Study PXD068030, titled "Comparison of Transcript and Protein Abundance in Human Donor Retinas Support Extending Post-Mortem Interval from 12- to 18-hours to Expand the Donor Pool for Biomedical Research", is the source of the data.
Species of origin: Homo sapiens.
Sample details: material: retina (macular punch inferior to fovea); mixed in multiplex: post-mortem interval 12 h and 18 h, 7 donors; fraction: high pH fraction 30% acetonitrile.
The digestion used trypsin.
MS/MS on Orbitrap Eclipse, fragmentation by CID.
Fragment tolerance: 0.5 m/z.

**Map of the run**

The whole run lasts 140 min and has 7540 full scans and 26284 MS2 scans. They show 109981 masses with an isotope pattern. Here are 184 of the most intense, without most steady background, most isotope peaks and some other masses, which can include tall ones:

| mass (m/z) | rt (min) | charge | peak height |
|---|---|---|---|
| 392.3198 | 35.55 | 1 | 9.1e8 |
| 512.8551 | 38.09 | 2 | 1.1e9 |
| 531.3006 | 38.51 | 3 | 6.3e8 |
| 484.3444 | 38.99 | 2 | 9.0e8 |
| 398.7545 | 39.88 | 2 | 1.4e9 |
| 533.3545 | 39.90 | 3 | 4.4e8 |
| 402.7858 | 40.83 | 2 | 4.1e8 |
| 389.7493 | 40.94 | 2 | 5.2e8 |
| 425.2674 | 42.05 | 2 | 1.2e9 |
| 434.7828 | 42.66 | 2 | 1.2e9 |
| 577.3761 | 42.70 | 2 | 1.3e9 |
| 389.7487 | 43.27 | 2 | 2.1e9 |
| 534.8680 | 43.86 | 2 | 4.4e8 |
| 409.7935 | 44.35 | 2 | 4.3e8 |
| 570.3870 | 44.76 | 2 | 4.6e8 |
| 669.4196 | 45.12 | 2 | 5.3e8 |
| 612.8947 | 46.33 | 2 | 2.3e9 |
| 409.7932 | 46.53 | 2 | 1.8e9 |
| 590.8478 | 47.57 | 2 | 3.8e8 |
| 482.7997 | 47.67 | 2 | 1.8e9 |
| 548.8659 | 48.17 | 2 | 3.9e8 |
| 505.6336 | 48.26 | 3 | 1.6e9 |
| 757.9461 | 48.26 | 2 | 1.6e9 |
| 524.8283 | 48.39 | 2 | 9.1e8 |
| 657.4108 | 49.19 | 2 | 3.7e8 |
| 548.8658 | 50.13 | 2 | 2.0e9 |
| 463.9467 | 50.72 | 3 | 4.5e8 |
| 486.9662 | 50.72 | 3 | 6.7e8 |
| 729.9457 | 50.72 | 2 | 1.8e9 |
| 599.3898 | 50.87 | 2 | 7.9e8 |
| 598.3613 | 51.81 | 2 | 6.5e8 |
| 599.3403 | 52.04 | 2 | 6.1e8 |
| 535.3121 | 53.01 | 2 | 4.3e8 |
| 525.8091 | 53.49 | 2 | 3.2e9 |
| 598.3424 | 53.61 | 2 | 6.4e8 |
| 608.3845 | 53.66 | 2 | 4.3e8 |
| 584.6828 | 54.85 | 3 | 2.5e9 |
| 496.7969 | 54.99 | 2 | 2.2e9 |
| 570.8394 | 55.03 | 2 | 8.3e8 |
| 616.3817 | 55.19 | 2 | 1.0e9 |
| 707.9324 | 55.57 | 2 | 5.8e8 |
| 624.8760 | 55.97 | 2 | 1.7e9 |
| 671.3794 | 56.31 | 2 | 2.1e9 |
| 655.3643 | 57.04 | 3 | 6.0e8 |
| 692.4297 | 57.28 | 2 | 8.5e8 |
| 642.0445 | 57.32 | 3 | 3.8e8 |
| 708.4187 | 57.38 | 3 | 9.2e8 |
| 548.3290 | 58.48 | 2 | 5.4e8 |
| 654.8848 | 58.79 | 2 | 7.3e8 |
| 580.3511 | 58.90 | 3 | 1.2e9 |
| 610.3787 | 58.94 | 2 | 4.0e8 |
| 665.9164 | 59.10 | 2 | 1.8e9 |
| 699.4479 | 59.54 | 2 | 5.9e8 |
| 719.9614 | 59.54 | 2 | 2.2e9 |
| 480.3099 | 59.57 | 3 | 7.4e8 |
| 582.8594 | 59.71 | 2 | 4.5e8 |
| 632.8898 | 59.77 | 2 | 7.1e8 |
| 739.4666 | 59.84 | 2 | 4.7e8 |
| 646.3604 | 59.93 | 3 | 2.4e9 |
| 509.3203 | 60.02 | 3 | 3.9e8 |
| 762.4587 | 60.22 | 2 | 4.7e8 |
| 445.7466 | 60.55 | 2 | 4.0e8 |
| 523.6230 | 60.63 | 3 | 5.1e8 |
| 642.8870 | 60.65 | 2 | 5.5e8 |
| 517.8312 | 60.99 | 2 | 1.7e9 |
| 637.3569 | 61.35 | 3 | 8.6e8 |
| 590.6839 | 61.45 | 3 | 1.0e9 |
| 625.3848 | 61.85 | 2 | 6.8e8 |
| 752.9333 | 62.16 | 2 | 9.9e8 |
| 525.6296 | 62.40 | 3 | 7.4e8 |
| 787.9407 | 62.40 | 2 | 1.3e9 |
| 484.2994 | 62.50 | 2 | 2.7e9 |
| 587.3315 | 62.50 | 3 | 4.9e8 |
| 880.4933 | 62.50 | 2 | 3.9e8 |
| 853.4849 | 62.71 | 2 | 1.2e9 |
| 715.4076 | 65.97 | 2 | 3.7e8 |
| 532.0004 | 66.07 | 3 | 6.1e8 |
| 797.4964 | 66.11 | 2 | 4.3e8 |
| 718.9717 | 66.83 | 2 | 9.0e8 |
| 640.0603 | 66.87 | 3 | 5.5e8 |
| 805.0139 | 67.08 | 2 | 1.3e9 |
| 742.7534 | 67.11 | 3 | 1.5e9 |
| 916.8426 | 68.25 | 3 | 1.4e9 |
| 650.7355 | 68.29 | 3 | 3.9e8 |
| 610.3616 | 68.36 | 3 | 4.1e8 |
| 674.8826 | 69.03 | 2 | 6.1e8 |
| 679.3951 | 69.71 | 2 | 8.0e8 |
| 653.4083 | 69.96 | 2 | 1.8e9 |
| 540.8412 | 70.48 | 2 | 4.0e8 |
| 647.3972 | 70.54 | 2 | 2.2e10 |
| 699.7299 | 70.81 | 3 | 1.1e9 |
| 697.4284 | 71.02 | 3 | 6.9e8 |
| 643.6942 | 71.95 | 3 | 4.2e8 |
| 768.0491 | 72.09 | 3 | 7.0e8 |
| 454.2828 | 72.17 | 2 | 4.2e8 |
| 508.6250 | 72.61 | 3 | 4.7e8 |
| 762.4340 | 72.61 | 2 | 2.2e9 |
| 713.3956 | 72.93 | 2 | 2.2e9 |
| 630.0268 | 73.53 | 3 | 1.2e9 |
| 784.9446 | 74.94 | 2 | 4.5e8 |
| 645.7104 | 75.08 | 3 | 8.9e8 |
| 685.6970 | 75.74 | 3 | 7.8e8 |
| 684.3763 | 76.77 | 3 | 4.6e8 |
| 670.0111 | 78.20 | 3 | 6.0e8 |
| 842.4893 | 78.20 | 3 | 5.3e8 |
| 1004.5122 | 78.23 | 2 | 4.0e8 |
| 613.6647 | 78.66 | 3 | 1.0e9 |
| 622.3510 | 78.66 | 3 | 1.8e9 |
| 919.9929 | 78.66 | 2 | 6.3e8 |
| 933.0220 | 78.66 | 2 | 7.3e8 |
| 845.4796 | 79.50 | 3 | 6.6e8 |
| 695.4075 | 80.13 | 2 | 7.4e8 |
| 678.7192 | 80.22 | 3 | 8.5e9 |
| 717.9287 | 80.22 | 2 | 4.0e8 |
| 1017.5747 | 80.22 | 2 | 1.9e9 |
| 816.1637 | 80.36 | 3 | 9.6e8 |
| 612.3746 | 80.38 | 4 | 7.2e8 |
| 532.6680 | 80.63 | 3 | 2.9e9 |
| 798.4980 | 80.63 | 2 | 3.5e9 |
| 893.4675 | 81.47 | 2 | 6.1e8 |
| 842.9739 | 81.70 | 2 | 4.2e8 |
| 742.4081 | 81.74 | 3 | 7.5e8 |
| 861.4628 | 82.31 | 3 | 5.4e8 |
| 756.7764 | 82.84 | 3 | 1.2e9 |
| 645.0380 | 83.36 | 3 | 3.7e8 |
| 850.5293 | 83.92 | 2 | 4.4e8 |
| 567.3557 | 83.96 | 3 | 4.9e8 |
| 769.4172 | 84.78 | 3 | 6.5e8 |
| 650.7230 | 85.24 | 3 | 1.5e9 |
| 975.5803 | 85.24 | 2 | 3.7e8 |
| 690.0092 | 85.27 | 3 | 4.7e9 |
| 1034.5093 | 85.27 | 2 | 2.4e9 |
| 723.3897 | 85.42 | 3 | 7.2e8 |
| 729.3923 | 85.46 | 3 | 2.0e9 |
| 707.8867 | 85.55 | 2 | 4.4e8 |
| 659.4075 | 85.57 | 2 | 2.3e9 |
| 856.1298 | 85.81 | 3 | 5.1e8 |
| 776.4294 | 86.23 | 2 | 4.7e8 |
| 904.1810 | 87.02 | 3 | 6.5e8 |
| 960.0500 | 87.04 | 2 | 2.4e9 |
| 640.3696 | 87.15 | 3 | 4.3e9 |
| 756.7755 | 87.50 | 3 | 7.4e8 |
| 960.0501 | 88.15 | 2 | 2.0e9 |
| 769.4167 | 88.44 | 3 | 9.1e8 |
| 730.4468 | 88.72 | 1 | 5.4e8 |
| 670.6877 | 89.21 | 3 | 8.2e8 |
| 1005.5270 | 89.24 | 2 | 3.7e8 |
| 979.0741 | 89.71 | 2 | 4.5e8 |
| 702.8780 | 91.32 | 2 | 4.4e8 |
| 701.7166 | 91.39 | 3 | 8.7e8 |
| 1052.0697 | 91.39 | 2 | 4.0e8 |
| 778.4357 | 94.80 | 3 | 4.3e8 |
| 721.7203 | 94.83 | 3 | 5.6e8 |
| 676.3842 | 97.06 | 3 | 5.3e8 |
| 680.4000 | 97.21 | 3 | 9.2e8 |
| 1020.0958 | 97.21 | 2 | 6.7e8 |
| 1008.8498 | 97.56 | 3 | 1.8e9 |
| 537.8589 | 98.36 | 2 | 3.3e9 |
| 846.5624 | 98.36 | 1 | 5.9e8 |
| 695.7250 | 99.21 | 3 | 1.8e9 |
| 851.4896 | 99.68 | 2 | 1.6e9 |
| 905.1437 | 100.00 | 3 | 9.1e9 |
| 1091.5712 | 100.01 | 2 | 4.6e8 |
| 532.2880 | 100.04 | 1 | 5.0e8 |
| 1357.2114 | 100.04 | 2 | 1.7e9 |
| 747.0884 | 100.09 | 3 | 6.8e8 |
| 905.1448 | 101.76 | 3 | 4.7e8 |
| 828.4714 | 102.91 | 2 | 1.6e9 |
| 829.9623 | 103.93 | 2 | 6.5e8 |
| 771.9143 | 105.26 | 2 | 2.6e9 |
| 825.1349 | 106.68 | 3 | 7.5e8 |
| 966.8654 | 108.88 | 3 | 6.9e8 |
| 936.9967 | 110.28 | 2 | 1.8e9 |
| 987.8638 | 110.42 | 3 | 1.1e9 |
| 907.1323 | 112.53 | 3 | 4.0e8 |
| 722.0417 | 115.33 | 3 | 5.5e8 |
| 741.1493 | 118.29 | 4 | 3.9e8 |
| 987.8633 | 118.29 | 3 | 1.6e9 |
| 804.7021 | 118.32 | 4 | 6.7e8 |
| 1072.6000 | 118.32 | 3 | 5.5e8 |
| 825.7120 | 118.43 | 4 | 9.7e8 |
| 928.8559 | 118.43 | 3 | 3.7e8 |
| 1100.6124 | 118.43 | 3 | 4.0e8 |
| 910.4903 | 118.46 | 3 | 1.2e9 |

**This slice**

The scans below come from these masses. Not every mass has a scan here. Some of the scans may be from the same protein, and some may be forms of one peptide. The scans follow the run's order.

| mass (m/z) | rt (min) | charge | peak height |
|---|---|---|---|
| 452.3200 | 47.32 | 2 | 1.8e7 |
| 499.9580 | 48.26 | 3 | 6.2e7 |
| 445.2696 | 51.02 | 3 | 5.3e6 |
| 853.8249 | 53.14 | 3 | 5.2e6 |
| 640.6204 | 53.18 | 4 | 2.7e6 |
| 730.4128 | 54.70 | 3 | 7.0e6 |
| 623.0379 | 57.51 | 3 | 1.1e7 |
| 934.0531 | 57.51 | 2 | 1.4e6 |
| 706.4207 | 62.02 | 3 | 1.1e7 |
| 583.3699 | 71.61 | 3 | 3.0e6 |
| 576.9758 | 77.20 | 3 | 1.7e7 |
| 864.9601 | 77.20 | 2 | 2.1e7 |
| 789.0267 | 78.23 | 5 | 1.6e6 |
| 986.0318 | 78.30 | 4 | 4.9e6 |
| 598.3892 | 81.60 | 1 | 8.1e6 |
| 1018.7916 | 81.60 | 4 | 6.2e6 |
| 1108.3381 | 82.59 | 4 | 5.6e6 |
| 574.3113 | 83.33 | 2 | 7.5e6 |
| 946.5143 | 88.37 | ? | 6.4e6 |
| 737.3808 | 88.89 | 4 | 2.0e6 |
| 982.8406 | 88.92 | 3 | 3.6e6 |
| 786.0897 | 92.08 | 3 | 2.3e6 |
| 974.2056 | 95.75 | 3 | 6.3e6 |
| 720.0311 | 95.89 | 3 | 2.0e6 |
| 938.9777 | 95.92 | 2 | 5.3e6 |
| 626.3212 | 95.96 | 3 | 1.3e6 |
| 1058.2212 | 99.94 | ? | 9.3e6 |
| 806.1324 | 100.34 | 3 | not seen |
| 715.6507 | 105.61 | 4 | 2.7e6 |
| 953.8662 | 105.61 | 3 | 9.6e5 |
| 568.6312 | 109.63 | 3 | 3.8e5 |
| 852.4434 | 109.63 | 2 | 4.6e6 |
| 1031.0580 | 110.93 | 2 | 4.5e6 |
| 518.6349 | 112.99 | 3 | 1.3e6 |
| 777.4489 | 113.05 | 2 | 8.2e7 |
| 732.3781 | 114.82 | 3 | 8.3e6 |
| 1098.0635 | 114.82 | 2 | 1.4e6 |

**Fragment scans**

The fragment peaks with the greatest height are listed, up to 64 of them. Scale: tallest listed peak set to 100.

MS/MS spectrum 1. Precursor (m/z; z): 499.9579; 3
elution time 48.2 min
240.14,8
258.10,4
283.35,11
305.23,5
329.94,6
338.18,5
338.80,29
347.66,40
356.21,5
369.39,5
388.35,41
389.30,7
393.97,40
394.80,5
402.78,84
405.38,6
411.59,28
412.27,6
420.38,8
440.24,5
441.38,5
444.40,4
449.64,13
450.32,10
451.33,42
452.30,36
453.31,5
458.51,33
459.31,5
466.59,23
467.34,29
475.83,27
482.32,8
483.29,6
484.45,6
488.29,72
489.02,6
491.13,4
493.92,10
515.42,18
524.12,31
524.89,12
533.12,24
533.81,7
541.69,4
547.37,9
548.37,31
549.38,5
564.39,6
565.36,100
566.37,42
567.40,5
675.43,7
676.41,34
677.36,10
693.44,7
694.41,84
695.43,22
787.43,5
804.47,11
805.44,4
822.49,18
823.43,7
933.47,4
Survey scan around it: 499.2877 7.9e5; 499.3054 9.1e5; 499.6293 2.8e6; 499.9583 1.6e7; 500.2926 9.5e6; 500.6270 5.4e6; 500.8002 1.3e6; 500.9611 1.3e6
Ion assignments:
y4++ 411.59
y1 451.33
precursor-H2O+++ 493.92
b6-H2O++ 515.42
b6++ or y6-H2O++ 524.12
y6++ 533.12
b2 547.37
y2 564.39
y3-H2O 675.43
b3 676.41
b3 M+1 677.36
y3 693.44
b4-H2O 787.43
y4-H2O 804.47
y4 822.49
y4 M+1 823.43
Best match: [TMTpro]-ELEEELK[TMTpro] - 0.20 or [TMTpro]-EIEEELK[TMTpro] - 0.20 or [TMTpro]-ELEEEIK[TMTpro] - 0.20 or [TMTpro]-LEEEEIK[TMTpro] - 0.20 or none of these - 0.20

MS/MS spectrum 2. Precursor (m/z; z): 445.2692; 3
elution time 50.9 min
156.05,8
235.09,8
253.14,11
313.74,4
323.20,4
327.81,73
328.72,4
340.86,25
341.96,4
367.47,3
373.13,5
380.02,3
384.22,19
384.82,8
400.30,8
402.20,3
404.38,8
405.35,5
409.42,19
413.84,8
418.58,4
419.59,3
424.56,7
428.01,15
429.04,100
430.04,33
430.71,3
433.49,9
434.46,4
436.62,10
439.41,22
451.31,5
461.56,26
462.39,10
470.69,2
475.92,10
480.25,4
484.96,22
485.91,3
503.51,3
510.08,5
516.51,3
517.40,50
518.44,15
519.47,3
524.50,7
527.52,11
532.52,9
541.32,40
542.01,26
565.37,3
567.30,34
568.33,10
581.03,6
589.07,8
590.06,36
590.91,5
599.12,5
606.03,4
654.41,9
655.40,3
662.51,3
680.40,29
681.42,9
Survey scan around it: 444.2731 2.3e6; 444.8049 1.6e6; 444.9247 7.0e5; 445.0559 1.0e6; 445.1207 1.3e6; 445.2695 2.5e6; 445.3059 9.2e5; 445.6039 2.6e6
Ion assignments:
y1 156.05
y2-H2O 235.09
y2 253.14
b3++ 327.81
y6++ 340.86
b4++ 384.22
b1 404.38
y7++ 409.42
b5++ 428.01
precursor-H2O+++ 439.41
b6-H2O++ 475.92
y4 480.25
b6++ 484.96
b2 517.40
b2 M+1 518.44
b7-H2O++ 532.52
b7++ 541.32
y5 567.30
y5 M+1 568.33
b8++ 590.06
b3 654.41
b3 M+1 655.40
y6 680.40
y6 M+1 681.42
Best match: [TMTpro]-VIHLSNLPH - 0.99

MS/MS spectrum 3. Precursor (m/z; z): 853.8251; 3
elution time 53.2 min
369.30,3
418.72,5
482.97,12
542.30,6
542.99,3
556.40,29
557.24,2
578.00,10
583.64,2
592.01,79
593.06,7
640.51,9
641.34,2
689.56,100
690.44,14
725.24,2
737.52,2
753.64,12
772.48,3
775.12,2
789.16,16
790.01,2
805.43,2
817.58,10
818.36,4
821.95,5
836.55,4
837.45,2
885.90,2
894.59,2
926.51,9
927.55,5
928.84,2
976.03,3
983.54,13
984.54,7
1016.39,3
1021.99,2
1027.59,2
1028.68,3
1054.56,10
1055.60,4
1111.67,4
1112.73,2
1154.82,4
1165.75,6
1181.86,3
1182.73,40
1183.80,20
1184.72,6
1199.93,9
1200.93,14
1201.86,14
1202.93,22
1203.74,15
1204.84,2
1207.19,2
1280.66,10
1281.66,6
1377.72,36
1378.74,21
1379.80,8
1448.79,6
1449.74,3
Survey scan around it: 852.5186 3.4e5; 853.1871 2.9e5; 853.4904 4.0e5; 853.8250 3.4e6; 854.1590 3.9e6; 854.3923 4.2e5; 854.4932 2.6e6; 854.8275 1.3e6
Ion assignments:
b1++ 369.30
b2++ 418.72
b3++ 482.97
b4++ 556.40
b5++ 592.01
b6++ 640.51
y14++ 689.56
b1 737.52
b8++ 753.64
y7 772.48
b9++ 789.16
b10++ 817.58
b2 836.55
b2 M+1 837.45
b12++ 894.59
y9 926.51
y9 M+1 927.55
y10 983.54
y10 M+1 984.54
y11 1054.56
y11 M+1 1055.60
b4 1111.67
b4 M+1 1112.73
b5-NH3 1165.75
b5 1182.73
b5 M+1 1183.80
y13 1280.66
y13 M+1 1281.66
y14 1377.72
y14 M+1 1378.74
y15 1448.79
y15 M+1 1449.74
Best match: [TMTpro]-K[TMTpro]VQFAPPEAGPGPSAQTIR - 0.99

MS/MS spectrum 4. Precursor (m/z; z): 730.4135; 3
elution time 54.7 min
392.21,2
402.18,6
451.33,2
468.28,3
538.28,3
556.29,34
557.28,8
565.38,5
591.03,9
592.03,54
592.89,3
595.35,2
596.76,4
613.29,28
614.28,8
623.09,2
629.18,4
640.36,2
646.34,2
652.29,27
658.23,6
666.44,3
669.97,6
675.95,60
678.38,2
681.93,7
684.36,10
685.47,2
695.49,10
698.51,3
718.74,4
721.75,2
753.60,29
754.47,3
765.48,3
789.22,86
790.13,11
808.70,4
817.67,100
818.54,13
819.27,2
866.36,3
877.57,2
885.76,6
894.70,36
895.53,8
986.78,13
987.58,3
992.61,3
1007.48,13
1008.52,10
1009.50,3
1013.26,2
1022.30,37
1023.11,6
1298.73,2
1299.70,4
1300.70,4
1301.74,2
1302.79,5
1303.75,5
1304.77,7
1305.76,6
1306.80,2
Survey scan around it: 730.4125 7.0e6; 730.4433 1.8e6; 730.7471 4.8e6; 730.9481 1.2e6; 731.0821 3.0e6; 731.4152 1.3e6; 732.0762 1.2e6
Relative to scan 3, this peptide measures about 370.23 Da lighter. Recurring here: scan 3's b5++, b8++, b9++, b10++ and b12++. Shifted by that mass: scan 3's y7 to 402.18 (y4 here), y9 to 556.29 (y6 here), y10 to 613.29 (y7 here), y11 to 684.36 (y8 here), y14 to 1007.48 (y11 here).
Ion assignments:
y4 402.18
y6-H2O 538.28
y6 556.29
y6 M+1 557.28
b5++ 592.03
y7-H2O 595.35
y7 613.29
y7 M+1 614.28
y8 684.36
y8 M+1 685.47
b8++ 753.60
b9++ 789.22
b10++ 817.67
b12++ 894.70
b14++ 986.78
y11 1007.48
y11 M+1 1008.52
b15++ 1022.30
Best match: [TMTpro]-K[TMTpro]VQFAPPEAGPGPSAQ - 0.99

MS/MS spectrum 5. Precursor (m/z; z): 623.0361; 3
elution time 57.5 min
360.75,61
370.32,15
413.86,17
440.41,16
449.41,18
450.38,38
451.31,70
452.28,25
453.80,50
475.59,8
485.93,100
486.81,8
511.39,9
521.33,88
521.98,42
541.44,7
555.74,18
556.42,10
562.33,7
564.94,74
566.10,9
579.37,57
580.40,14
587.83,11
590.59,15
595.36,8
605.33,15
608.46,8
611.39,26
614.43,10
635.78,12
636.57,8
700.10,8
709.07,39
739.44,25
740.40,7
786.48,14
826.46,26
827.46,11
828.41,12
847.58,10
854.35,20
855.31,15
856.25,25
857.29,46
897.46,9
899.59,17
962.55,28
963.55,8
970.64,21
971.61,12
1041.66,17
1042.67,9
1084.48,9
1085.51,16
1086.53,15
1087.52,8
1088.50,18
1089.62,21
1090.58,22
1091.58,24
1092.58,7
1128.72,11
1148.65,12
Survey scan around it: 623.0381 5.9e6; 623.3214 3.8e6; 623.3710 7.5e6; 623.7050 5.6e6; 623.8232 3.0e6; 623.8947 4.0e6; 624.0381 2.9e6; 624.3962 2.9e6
Ion assignments:
y3++ 370.32
y4++ 413.86
y5++ 449.41
b6++ 450.38
y1 451.31
y1 M+1 452.28
b7++ 485.93
b8++ 521.33
y7++ 541.44
y2-NH3 562.33
b9++ 564.94
y2 579.37
y2 M+1 580.40
b11++ 709.07
y3 739.44
y3 M+1 740.40
b5 786.48
y4 826.46
y4 M+1 827.46
y5 897.46
b6 899.59
b7 970.64
b7 M+1 971.61
b8 1041.66
b8 M+1 1042.67
b9 1128.72
Best match: [TMTpro]-AVTPILAASC[Carbamidomethyl]QK[TMTpro] - 0.99

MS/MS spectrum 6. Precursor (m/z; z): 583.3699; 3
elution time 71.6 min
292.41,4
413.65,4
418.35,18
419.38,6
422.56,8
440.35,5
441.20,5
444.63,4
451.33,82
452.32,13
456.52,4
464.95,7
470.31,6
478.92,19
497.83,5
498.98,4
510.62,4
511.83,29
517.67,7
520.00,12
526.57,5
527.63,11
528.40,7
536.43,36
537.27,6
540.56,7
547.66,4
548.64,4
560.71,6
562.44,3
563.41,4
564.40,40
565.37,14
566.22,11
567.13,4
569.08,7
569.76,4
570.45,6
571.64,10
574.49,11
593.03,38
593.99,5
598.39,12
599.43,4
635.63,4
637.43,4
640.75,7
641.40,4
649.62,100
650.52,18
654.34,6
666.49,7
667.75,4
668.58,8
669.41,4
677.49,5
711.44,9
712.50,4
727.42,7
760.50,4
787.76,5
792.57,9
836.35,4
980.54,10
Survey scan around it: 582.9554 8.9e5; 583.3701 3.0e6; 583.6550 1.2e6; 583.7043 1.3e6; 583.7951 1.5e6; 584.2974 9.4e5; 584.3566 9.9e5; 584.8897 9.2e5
Ion assignments:
b1 418.35
b1 M+1 419.38
y1 451.33
y1 M+1 452.32
b6++ 478.92
b7++ 536.43
y2 564.40
y2 M+1 565.37
b8++ 593.03
b9++ 649.62
y3 677.49
y4 792.57
Best match: [TMTpro]-IPN[Deamidated]RGIDLLK[TMTpro] - 0.85 or none of these - 0.15

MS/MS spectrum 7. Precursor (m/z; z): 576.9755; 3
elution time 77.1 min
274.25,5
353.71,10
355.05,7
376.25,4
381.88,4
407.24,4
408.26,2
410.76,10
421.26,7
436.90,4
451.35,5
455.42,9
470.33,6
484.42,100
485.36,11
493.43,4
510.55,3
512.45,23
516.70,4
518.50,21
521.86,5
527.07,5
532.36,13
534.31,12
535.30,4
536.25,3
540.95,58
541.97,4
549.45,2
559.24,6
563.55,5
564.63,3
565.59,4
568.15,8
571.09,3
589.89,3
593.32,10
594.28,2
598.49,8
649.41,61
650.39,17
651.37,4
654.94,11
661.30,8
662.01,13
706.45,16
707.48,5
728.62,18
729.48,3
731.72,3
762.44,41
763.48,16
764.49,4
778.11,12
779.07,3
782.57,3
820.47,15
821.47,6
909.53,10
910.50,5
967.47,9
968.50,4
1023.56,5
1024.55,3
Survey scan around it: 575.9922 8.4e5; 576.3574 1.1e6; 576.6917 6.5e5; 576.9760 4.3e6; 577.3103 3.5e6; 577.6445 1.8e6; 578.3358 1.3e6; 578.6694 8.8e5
Ion assignments:
y2 274.25
b4++ 353.71
b1 376.25
y6++ 381.88
b5++ 410.76
y3 421.26
y7++ 455.42
b6++ 484.42
y8++ 512.45
y4 534.31
y4 M+1 535.30
b7++ 540.95
b3 593.32
b3 M+1 594.28
b8++ 598.49
y5 649.41
y5 M+1 650.39
b9++ 654.94
b4 706.45
b4 M+1 707.48
b10++ 728.62
y6 762.44
y6 M+1 763.48
b11++ 778.11
b5 820.47
b5 M+1 821.47
y7 909.53
y7 M+1 910.50
b6 967.47
b6 M+1 968.50
y8 1023.56
y8 M+1 1024.55
Best match: [TMTpro]-AC[Carbamidomethyl]GLNFIDLM[Oxidation]VR - 0.99

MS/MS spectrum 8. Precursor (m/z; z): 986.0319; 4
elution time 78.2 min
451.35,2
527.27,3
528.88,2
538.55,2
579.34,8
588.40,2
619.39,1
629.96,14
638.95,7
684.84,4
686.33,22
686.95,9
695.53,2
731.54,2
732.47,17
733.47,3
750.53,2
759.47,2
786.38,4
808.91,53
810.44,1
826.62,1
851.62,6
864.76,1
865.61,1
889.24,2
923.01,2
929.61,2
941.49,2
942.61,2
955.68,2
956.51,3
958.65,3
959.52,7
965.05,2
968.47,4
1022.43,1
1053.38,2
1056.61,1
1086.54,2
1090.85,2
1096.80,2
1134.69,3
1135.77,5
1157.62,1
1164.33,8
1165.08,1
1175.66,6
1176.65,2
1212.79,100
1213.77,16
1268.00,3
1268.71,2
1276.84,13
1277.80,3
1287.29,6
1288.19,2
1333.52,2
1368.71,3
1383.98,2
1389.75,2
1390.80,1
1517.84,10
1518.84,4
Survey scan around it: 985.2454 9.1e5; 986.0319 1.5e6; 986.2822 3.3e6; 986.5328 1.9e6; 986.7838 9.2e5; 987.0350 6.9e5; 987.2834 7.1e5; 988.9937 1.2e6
Ion assignments:
b8-H2O++ 579.34
b3 619.39
b9-H2O++ 629.96
y9++ 684.84
b4 732.47
b4 M+1 733.47
y17+++ 808.91
y5 941.49
y5 M+1 942.61
y15++ 1135.77
y16++ 1164.33
b8 1175.66
b8 M+1 1176.65
y17++ 1212.79
y18++ or b9 1276.84
b19++ 1287.29
y9 1368.71
y20++ 1383.98
b10 1389.75
b10 M+1 1390.80
b11 1517.84
b11 M+1 1518.84
Best match: [TMTpro]-VTNLPC[Carbamidomethyl]SVTLQPGPEDAGK[TMTpro]PC[Carbamidomethyl]GIDFEVK[TMTpro] - 0.99

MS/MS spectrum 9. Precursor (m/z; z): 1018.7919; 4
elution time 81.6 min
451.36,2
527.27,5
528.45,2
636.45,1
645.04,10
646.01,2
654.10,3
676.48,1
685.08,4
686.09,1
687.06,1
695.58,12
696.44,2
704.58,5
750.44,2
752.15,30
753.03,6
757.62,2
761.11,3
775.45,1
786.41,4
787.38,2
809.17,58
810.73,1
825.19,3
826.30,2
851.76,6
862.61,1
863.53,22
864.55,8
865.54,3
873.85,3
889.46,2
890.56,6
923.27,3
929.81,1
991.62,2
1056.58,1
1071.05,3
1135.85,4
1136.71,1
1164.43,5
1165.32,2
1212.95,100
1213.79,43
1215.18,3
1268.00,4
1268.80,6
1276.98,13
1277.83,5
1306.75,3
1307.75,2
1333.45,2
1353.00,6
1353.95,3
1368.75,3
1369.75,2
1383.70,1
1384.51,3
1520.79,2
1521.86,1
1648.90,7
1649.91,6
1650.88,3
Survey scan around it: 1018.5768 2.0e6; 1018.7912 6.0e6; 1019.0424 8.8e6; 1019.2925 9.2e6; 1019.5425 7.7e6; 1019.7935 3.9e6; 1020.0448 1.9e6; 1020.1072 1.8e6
Relative to scan 8, the neutral mass is about 131.04 Da heavier. Recurring here: scan 8's y9, y9++, y15++, y16++, y17++ and y17+++. Shifted by that mass, divided by the ion's charge: scan 8's b4 to 863.53 (b5 here), b8 to 1306.75 (b9 here), b11 to 1648.90 (b12 here), b19++ to 1353.00 (b20++ here).
Ion assignments:
b9-H2O++ 645.04
y9++ 685.08
b10-H2O++ 695.58
y17+++ 809.17
b5 863.53
b5 M+1 864.55
y15++ 1135.85
y16++ 1164.43
y17++ 1212.95
y18++ 1276.98
b9 1306.75
b9 M+1 1307.75
b20++ 1353.00
y9 1368.75
y9 M+1 1369.75
b12 1648.90
b12 M+1 1649.91
Best match: [TMTpro]-MVTNLPC[Carbamidomethyl]SVTLQPGPEDAGK[TMTpro]PC[Carbamidomethyl]GIDFEVK[TMTpro] - 0.90

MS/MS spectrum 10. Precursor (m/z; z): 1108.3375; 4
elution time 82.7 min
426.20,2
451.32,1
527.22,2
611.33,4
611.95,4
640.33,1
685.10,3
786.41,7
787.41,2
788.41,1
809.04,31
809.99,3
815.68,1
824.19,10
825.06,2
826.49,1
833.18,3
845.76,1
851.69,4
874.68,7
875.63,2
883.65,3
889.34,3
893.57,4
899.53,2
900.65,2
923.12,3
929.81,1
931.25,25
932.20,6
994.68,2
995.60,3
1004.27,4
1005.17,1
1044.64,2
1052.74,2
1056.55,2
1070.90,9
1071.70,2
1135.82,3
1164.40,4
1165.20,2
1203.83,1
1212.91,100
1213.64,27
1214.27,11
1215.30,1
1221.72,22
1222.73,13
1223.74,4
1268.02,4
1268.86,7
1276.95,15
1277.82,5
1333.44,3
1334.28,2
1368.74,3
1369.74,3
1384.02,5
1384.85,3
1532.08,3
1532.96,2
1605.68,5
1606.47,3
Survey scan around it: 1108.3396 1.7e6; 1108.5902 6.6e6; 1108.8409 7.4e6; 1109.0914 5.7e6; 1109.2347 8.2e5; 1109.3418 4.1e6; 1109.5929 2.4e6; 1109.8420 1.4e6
Compared with scan 9, this peptide measures about 358.18 Da heavier. The peaks in common include scan 9's y9, y9++, y15++, y16++, y17++, y17+++ and y18++. Shifted by that mass, divided by the ion's charge: that scan's b5 to 1221.72 (b8 here), b20++ to 1532.08 (b23++ here).
Ion assignments:
y9++ 685.10
y17+++ 809.04
y18+++ 851.69
y19+++ 889.34
b5 893.57
b14-H2O++ 931.25
b6 994.68
y24+++ 1070.90
y15++ 1135.82
y16++ 1164.40
y17++ 1212.91
b8 1221.72
b8 M+1 1222.73
y18++ 1276.95
y19++ 1333.44
y9 1368.74
y9 M+1 1369.74
y20++ 1384.02
b23++ 1532.08
y24++ 1605.68
Best match: [TMTpro]-TLQM[Oxidation]VTNLPC[Carbamidomethyl]SVTLQPGPEDAGK[TMTpro]PC[Carbamidomethyl]GIDFEVK[TMTpro] - 0.90

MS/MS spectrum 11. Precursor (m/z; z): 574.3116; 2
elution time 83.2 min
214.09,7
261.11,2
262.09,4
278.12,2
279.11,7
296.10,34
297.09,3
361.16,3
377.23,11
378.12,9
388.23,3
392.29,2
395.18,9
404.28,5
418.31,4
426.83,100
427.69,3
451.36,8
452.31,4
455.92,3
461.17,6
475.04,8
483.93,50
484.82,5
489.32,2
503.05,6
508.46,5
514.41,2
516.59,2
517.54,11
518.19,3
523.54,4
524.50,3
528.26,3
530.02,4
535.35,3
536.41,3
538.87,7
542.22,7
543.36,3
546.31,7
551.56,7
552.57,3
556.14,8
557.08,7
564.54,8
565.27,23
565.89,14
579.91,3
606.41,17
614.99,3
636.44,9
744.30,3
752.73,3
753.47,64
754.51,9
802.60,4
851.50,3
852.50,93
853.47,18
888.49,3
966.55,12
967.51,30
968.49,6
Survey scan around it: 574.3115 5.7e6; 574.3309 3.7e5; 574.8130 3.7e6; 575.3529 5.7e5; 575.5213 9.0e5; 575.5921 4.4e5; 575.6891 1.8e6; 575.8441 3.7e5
Ion assignments:
y2-H2O 278.12
y2-NH3 279.11
y2 296.10
y3-H2O 377.23
y3 395.18
b1 404.28
b2 535.35
y4 542.22
y4 M+1 543.36
precursor-H2O++ 565.27
b3 606.41
y6 744.30
b4 753.47
b4 M+1 754.51
b5 852.50
b5 M+1 853.47
b6 966.55
Best match: [TMTpro]-VMAFVNY - 0.99

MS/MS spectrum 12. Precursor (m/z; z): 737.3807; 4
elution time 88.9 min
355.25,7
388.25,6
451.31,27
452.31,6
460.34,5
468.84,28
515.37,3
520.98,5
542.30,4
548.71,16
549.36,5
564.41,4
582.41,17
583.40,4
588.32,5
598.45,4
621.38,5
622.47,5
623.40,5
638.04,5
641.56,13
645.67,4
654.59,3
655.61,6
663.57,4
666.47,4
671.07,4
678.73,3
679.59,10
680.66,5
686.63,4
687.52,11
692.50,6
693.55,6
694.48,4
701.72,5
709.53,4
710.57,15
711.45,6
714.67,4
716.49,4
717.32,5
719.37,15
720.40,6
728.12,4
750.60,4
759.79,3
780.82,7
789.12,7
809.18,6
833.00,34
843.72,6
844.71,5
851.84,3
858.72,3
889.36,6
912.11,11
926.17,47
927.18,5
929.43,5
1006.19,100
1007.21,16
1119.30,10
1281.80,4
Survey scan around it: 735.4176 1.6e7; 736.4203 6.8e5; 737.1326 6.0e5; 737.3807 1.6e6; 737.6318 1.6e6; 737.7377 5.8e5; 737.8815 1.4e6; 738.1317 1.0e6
Ion assignments:
y1 451.31
y1 M+1 452.31
y5++ 468.84
y6++ 548.71
y2 582.41
y2 M+1 583.40
b11++ 638.04
b4 679.59
b4 M+1 680.66
y3-H2O 692.50
y3 710.57
y3 M+1 711.45
b5-NH3 719.37
b5-NH3 M+1 720.40
b15++ 926.17
b16++ 1006.19
b18++ 1119.30
Best match: [TMTpro]-DGSDGAALLAVIHYYC[Carbamidomethyl]PEQMK[TMTpro] - 0.99

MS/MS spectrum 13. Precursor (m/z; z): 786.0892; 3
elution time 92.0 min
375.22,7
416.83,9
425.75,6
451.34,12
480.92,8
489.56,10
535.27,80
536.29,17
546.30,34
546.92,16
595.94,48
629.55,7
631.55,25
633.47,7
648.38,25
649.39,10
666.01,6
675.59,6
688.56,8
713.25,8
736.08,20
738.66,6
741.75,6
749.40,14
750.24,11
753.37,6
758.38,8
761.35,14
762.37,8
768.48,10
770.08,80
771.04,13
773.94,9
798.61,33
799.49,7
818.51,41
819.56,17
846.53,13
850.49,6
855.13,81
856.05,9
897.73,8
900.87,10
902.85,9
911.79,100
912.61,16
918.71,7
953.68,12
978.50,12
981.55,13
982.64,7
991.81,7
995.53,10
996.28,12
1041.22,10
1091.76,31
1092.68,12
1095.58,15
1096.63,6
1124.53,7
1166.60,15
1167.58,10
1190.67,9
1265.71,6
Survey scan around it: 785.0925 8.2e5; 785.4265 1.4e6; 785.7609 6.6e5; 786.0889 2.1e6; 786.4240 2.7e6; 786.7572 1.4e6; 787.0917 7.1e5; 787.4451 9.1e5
Ion assignments:
y3 375.22
b5++ 425.75
y4 535.27
y4 M+1 536.29
b7++ 546.30
b8++ 595.94
b9++ 631.55
y11++ 633.47
y5 648.38
y5 M+1 649.39
b10++ 688.56
b4 749.40
b11++ 770.08
b12++ 798.61
y7 818.51
y7 M+1 819.56
b5 850.49
b13++ 855.13
b14++ 911.79
y16++ 918.71
b6 978.50
y8 981.55
b15++ 991.81
b16++ 1041.22
b17++ 1091.76
y9 1095.58
y9 M+1 1096.63
y10 1166.60
y10 M+1 1167.58
b8 1190.67
y11 1265.71
Best match: [TMTpro]-SEDITQIVANYGLIC[Carbamidomethyl]VTR - 0.99

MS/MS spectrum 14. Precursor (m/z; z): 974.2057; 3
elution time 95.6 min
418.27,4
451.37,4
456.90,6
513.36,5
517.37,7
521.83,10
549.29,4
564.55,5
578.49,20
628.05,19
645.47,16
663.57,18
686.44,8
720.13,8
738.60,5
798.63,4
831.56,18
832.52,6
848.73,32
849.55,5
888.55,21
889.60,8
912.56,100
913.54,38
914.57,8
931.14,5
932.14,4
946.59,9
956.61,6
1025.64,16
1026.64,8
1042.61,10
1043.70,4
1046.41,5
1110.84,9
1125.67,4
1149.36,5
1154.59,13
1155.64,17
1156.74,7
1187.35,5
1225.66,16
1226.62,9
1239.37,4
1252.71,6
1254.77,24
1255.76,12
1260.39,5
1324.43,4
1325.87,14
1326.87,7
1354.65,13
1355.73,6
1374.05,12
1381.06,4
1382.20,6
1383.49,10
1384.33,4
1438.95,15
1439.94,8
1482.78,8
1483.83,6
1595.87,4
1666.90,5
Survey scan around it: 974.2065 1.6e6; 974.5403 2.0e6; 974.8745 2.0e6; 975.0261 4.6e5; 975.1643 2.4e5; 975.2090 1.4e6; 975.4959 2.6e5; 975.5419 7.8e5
Ion assignments:
b1 418.27
y8++ 456.90
y9++ 513.36
b2 517.37
b7++ 521.83
y5 549.29
b9++ 628.05
b3 645.47
b10++ 663.57
y6 686.44
b11++ 720.13
y14++ 798.63
b4 831.56
b4 M+1 832.52
b13++ 848.73
b5 888.55
b5 M+1 889.60
y8 912.56
y8 M+1 913.54
y17-H2O++ 931.14
y9 or b7-NH3 1025.64
b7 1042.61
b7 M+1 1043.70
y10 1154.59
b8 1155.64
b8 M+1 1156.74
y11 1225.66
y11 M+1 1226.62
b9 1254.77
b9 M+1 1255.76
b20++ 1260.39
b22++ 1324.43
b10 1325.87
b10 M+1 1326.87
y12 1354.65
y12 M+1 1355.73
b23++ 1374.05
b11 1438.95
b11 M+1 1439.94
y13 1482.78
y13 M+1 1483.83
y14 1595.87
y15 1666.90
Best match: [TMTpro]-LVQWGPGLVALQEAEIPEHFGAVR - 0.99

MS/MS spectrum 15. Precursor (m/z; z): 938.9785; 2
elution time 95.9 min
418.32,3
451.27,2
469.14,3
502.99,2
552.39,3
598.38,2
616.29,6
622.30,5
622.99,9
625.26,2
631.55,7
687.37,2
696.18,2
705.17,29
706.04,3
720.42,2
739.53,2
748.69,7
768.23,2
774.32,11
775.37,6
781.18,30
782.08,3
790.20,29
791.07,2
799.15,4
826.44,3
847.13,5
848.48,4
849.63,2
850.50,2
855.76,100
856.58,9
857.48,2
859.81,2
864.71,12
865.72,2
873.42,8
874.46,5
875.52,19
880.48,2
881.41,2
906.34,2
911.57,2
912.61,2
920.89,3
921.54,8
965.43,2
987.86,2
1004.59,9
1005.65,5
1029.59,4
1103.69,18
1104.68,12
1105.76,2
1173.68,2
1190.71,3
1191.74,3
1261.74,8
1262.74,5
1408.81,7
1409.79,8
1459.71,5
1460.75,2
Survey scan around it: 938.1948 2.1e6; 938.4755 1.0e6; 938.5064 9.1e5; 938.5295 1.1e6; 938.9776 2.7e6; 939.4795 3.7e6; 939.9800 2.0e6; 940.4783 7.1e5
Ion assignments:
b1 418.32
y4-H2O 451.27
y4 469.14
y5 616.29
y6 687.37
b4 720.42
y7 774.32
y7 M+1 775.37
b5 848.48
b5 M+1 849.63
y8 873.42
y8 M+1 874.46
b7 1004.59
b7 M+1 1005.65
y10 1029.59
b8 1103.69
b8 M+1 1104.68
b9-NH3 1173.68
b9 1190.71
b9 M+1 1191.74
b10 1261.74
b10 M+1 1262.74
b11 1408.81
y14 1459.71
y14 M+1 1460.75
Best match: [TMTpro]-LSNTQGVVSAFSTMM - 0.99

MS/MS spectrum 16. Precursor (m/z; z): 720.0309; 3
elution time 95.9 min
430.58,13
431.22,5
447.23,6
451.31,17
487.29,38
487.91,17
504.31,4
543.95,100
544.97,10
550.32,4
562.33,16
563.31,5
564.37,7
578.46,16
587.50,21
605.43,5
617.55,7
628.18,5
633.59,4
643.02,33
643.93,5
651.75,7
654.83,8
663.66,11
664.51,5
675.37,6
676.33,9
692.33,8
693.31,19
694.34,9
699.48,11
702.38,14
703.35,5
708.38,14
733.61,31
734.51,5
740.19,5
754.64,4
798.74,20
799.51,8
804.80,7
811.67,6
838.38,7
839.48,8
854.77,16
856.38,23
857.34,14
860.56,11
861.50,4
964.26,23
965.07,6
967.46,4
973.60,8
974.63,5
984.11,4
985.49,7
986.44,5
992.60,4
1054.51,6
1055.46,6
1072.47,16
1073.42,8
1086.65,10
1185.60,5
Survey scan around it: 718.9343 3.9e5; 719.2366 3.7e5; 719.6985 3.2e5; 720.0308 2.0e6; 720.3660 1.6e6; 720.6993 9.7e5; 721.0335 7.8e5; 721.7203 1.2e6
Ion assignments:
y4 447.23
b2-NH3 or b6++ 487.29
b2 504.31
b7++ 543.95
y5 562.33
y5 M+1 563.31
b8-H2O++ 578.46
b8++ 587.50
b3 617.55
b9-H2O++ 643.02
y6-H2O 675.37
y6-NH3 676.33
y6 693.31
y6 M+1 694.34
b10++ 733.61
y7-H2O 838.38
y7 856.38
y7 M+1 857.34
b5 860.56
b5 M+1 861.50
b14++ 964.26
y8-H2O 967.46
b6 973.60
b6 M+1 974.63
y8 985.49
y8 M+1 986.44
b15++ 992.60
y9-NH3 1055.46
y9 1072.47
y9 M+1 1073.42
b7 1086.65
y10 1185.60
Best match: [TMTpro]-QALQDLLSEYMN[Deamidated]NTGR - 0.65 or [TMTpro]-QALQDLLSEYMNN[Deamidated]TGR - 0.30
The fragments leave the site open.

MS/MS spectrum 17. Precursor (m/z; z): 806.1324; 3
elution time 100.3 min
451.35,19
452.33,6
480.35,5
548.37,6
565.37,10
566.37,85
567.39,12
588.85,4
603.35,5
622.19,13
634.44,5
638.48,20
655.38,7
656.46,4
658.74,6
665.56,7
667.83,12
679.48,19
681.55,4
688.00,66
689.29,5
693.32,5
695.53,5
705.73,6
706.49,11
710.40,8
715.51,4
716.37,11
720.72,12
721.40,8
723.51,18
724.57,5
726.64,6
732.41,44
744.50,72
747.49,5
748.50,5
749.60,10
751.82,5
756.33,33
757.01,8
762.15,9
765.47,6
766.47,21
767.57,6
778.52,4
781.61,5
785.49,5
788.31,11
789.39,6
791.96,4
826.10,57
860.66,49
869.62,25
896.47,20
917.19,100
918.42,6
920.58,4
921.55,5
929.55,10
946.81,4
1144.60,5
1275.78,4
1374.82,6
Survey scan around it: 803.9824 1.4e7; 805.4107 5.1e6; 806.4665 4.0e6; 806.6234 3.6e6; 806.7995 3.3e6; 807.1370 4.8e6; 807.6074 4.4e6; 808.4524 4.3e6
Ion assignments:
y1 451.35
y1 M+1 452.33
y2-H2O 548.37
y2 566.37
y2 M+1 567.39
b8++ 588.85
b9++ 638.48
y3 679.48
b10++ 688.00
b11++ 744.50
y4 766.47
y4 M+1 767.57
y11++ 785.49
b12++ 826.10
b13-H2O++ 860.66
b13++ 869.62
b14-H2O++ 917.19
y5 929.55
b9 1275.78
b10 1374.82
Best match: [TMTpro]-ISVDQITDVVLYSLDK[TMTpro] - 0.99

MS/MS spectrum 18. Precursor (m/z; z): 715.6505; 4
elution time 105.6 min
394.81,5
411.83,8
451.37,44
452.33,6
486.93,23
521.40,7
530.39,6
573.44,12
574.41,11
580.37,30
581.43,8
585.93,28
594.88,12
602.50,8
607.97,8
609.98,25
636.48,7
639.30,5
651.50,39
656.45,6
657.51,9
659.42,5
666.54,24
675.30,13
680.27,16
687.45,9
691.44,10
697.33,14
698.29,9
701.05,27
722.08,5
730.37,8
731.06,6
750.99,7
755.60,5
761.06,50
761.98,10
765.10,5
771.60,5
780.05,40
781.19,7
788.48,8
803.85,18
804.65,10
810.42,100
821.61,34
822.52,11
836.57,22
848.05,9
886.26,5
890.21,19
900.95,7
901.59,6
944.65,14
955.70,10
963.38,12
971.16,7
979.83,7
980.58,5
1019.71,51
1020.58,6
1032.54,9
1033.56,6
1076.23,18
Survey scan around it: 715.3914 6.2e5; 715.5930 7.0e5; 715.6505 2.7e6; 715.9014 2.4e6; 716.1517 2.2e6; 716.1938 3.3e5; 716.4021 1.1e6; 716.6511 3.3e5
Ion assignments:
y4++ 411.83
y1 451.37
y1 M+1 452.33
y2 580.37
y2 M+1 581.43
y7++ 609.98
b10++ 651.50
y8++ 666.54
b4 675.30
y3-H2O or y15+++ 691.44
b11++ 701.05
y9++ 730.37
b12++ 765.10
y10++ 780.05
b5 788.48
b13++ 821.61
y11++ 836.57
b14++ 890.21
y12++ 900.95
b6 901.59
y13++ or a7 944.65
b15++ 955.70
b16++ 1019.71
b17++ 1076.23
Best match: [TMTpro]-DPASLLASELVQLHMQLEEK[TMTpro] - 0.99

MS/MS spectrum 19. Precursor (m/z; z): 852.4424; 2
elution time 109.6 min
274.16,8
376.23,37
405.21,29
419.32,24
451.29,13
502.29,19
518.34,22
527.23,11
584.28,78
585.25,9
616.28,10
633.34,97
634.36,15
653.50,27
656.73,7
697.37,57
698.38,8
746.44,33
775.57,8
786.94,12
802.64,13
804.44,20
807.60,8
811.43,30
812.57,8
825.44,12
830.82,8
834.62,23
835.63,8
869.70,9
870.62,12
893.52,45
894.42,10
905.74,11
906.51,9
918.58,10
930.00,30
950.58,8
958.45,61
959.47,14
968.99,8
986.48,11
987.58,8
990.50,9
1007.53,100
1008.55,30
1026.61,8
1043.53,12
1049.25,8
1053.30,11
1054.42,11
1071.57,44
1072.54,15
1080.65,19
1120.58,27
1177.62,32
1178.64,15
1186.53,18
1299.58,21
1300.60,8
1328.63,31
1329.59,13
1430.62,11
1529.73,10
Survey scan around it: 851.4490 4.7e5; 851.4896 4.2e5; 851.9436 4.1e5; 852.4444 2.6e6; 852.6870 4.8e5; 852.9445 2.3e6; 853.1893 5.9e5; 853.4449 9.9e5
Ion assignments:
y2 274.16
b1 376.23
y3 405.21
y4 518.34
b2 527.23
b3 584.28
b3 M+1 585.25
y5-NH3 616.28
y5 633.34
y5 M+1 634.36
b4 697.37
b4 M+1 698.38
y6 746.44
b5 811.43
b5 M+1 812.57
y7 893.52
y7 M+1 894.42
b6 958.45
b6 M+1 959.47
y8-NH3 990.50
y8 1007.53
y8 M+1 1008.55
a7 1043.53
b7-NH3 1054.42
b7 1071.57
b7 M+1 1072.54
y9 1120.58
y10 1177.62
y10 M+1 1178.64
b8 1186.53
b9 1299.58
b9 M+1 1300.60
y11 1328.63
y11 M+1 1329.59
b10 1430.62
b11 1529.73
Best match: [TMTpro]-AC[Trioxidation]GLNFIDLMVR - 0.90

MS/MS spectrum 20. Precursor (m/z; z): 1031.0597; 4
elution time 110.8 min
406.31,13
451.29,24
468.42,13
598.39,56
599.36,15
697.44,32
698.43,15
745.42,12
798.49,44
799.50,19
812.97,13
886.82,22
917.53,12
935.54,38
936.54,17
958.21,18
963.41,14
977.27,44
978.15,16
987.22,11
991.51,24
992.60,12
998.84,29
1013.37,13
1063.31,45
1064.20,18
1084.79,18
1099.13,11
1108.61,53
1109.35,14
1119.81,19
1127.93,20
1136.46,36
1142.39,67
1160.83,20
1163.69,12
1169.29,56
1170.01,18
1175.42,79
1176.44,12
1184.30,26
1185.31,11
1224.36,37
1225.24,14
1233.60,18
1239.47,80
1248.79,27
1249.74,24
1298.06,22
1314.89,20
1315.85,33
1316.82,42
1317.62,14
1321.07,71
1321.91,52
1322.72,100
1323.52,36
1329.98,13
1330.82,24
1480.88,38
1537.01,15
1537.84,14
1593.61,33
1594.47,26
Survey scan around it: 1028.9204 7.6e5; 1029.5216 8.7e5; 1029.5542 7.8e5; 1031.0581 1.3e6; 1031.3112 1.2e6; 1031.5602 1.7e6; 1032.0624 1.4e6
Ion assignments:
b1 406.31
y1 451.29
y5++ 468.42
y2 598.39
y2 M+1 599.36
y3 697.44
y3 M+1 698.43
b5 745.42
y4 798.49
y4 M+1 799.50
y11++ 812.97
y18+++ 886.82
y5-H2O 917.53
y5 935.54
y5 M+1 936.54
b13++ 977.27
b7 991.51
b7 M+1 992.60
y14++ 998.84
b15++ 1063.31
y16++ 1084.79
b25+++ 1108.61
b16++ 1119.81
b17++ 1184.30
b28+++ 1224.36
b18++ 1248.79
b23++ 1537.01
b24++ 1593.61
Best match: [TMTpro]-TPAGNFVTLEEGK[TMTpro]GDLEEYGQDLLHTVFK[TMTpro] as its M+1 isotope - 0.98

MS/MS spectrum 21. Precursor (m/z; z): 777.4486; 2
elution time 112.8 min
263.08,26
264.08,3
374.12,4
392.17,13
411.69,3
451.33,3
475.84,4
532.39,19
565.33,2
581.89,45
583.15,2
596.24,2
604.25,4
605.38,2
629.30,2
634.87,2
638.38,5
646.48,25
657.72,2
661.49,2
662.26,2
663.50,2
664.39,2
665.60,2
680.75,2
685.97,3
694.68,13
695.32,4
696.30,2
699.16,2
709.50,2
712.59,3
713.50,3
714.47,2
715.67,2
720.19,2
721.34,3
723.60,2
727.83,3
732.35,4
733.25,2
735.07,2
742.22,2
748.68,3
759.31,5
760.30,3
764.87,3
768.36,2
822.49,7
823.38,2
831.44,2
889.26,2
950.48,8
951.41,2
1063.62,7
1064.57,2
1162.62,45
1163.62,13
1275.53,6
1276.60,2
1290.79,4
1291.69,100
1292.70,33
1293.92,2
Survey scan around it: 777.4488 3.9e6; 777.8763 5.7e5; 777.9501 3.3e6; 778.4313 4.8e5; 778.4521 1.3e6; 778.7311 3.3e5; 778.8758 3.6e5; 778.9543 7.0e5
Ion assignments:
y2 263.08
y3-H2O 374.12
y3 392.17
b2 596.24
y5 604.25
y5 M+1 605.38
b3 709.50
y6 732.35
b4 822.49
b4 M+1 823.38
b5 950.48
b5 M+1 951.41
b6 1063.62
b6 M+1 1064.57
b7 1162.62
b7 M+1 1163.62
b8 1291.69
b8 M+1 1292.70
Best match: [TMTpro]-YQLLQLVEPF - 0.99

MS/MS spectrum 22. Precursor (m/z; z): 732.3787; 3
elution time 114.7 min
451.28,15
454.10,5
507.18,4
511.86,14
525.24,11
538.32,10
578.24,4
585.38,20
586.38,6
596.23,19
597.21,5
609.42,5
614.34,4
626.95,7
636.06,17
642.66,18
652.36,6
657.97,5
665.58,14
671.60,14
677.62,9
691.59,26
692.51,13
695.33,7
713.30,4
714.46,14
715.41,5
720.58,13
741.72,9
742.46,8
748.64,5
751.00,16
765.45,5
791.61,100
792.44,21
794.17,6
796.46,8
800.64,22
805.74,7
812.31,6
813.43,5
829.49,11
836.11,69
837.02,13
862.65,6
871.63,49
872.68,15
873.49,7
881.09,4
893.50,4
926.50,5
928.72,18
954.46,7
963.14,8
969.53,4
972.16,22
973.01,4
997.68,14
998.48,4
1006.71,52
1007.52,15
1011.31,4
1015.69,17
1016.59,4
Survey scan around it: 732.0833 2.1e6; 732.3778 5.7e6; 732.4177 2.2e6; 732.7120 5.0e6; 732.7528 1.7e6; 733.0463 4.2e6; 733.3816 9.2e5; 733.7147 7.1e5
Ion assignments:
y4 454.10
y5-H2O 507.18
y5 525.24
y6 596.23
y6 M+1 597.21
b8++ 636.06
b3 652.36
b9-H2O++ 691.59
y7 695.33
b10++ 751.00
b4 765.45
b11-H2O++ 791.61
y8 796.46
b11++ 800.64
b12++ 836.11
b13++ 871.63
b5 893.50
b14++ 928.72
b15-H2O++ 963.14
b15++ 972.16
b16-H2O++ 1006.71
b16++ 1015.69
Best match: [TMTpro]-TVFIQEFTETVAANSSF - 0.90

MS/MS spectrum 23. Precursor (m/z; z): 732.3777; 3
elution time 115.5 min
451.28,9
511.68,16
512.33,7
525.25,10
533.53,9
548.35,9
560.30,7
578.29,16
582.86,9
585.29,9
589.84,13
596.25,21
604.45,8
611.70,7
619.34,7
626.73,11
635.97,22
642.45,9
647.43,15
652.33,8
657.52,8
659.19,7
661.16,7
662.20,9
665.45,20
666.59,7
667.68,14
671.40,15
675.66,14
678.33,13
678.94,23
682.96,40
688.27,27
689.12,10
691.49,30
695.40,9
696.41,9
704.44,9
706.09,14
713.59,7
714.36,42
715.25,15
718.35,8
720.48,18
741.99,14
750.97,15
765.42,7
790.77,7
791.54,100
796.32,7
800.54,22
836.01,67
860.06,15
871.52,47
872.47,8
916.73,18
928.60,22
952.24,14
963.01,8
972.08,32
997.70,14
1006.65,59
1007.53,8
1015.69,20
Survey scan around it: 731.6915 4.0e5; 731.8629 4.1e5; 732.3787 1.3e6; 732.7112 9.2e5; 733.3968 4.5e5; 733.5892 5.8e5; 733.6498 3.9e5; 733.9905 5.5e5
The same precursor as scan 22. The peaks in common include that scan's b13++, b14++, b15++, b16++, y5, y6, y7 and y8.
Ion assignments:
y5 525.25
y6 596.25
b8++ 635.97
b3 652.33
y7-NH3 678.33
b9-H2O++ 691.49
y7 695.40
b10++ 750.97
b4 765.42
b11-H2O++ 791.54
y8 796.32
b11++ 800.54
b12++ 836.01
b13++ 871.52
b14++ 928.60
b15-H2O++ 963.01
b15++ 972.08
b16-H2O++ 1006.65
b16++ 1015.69
Best match: [TMTpro]-TVFIQEFTETVAANSSF - 0.90

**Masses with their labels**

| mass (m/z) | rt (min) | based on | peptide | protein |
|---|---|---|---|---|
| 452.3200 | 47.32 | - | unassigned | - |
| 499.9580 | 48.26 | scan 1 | [TMTpro]-ELEEELK[TMTpro] (only a guess) | BCL2L13 (or a close relative), if the peptide is right |
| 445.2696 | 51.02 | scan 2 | [TMTpro]-VIHLSNLPH | MATR3 |
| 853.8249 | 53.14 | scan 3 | [TMTpro]-K[TMTpro]VQFAPPEAGPGPSAQTIR | ARR3 |
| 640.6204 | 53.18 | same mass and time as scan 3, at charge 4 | [TMTpro]-K[TMTpro]VQFAPPEAGPGPSAQTIR | ARR3 |
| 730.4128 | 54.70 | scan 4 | [TMTpro]-K[TMTpro]VQFAPPEAGPGPSAQ | ARR3 |
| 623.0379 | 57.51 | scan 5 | [TMTpro]-AVTPILAASC[Carbamidomethyl]QK[TMTpro] | ARR3 |
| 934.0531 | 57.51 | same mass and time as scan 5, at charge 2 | [TMTpro]-AVTPILAASC[Carbamidomethyl]QK[TMTpro] | ARR3 |
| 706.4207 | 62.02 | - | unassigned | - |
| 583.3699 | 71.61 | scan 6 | [TMTpro]-IPN[Deamidated]RGIDLLK[TMTpro] | MATR3 |
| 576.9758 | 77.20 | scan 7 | [TMTpro]-AC[Carbamidomethyl]GLNFIDLM[Oxidation]VR | VAT1L |
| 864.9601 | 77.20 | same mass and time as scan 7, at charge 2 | [TMTpro]-AC[Carbamidomethyl]GLNFIDLM[Oxidation]VR | VAT1L |
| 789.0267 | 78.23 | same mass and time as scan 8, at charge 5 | [TMTpro]-VTNLPC[Carbamidomethyl]SVTLQPGPEDAGK[TMTpro]PC[Carbamidomethyl]GIDFEVK[TMTpro] | ARR3 |
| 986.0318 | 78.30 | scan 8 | [TMTpro]-VTNLPC[Carbamidomethyl]SVTLQPGPEDAGK[TMTpro]PC[Carbamidomethyl]GIDFEVK[TMTpro] | ARR3 |
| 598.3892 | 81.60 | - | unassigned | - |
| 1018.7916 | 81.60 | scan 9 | [TMTpro]-MVTNLPC[Carbamidomethyl]SVTLQPGPEDAGK[TMTpro]PC[Carbamidomethyl]GIDFEVK[TMTpro] | ARR3 |
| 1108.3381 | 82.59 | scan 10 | [TMTpro]-TLQM[Oxidation]VTNLPC[Carbamidomethyl]SVTLQPGPEDAGK[TMTpro]PC[Carbamidomethyl]GIDFEVK[TMTpro] | ARR3 |
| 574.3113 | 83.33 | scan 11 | [TMTpro]-VMAFVNY | VAT1L |
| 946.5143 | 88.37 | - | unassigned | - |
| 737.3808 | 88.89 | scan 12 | [TMTpro]-DGSDGAALLAVIHYYC[Carbamidomethyl]PEQMK[TMTpro] | CAMSAP1 |
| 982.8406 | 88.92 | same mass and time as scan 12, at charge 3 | [TMTpro]-DGSDGAALLAVIHYYC[Carbamidomethyl]PEQMK[TMTpro] | CAMSAP1 |
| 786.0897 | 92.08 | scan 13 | [TMTpro]-SEDITQIVANYGLIC[Carbamidomethyl]VTR | NMNAT1 |
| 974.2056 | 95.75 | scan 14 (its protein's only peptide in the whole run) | [TMTpro]-LVQWGPGLVALQEAEIPEHFGAVR | EML3 (rests on one peptide) |
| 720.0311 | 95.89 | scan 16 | [TMTpro]-QALQDLLSEYMN[Deamidated]NTGR (site uncertain) | CTNNA2 |
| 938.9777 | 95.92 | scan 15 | [TMTpro]-LSNTQGVVSAFSTMM | ATP5PO |
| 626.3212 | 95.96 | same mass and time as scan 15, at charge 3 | [TMTpro]-LSNTQGVVSAFSTMM | ATP5PO |
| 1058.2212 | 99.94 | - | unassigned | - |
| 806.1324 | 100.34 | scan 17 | [TMTpro]-ISVDQITDVVLYSLDK[TMTpro] | ARR3 |
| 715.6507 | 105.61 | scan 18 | [TMTpro]-DPASLLASELVQLHMQLEEK[TMTpro] | CAMSAP1 |
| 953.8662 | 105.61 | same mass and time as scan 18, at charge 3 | [TMTpro]-DPASLLASELVQLHMQLEEK[TMTpro] | CAMSAP1 |
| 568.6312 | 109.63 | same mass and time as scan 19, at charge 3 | [TMTpro]-AC[Trioxidation]GLNFIDLMVR | VAT1L |
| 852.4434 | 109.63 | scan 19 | [TMTpro]-AC[Trioxidation]GLNFIDLMVR | VAT1L |
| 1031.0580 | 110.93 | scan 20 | [TMTpro]-TPAGNFVTLEEGK[TMTpro]GDLEEYGQDLLHTVFK[TMTpro] as its M+1 isotope | NAMPT |
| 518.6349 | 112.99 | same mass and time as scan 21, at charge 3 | [TMTpro]-YQLLQLVEPF | MATR3 |
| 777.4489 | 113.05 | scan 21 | [TMTpro]-YQLLQLVEPF | MATR3 |
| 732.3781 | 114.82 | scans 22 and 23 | [TMTpro]-TVFIQEFTETVAANSSF | ARR3 |
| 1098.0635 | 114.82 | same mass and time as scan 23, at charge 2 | [TMTpro]-TVFIQEFTETVAANSSF | ARR3 |

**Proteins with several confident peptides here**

- Scans 2, 6 and 21: 3 peptides of Matrin-3 (MATR3, P43243). These scans cover residues 413-422, 497-505 and 579-588 of its 847 residues.
- Scans 3, 4, 5, 8, 9, 10, 17, 22 and 23: 8 peptides of Arrestin-C (ARR3, P36575). These scans cover residues 113-144, 167-185, 230-245, 249-265 and 270-281 of its 388 residues.
- Scans 7, 11 and 19: 2 peptides of Synaptic vesicle membrane protein VAT-1 homolog-like (VAT1L, Q9HCJ6). These scans cover residues 77-88 and 126-132 of its 419 residues.
- Scans 12 and 18: 2 peptides of Calmodulin-regulated spectrin-associated protein 1 (CAMSAP1, Q5T5Y3). These scans cover residues 247-267 and 869-888 of its 1602 residues.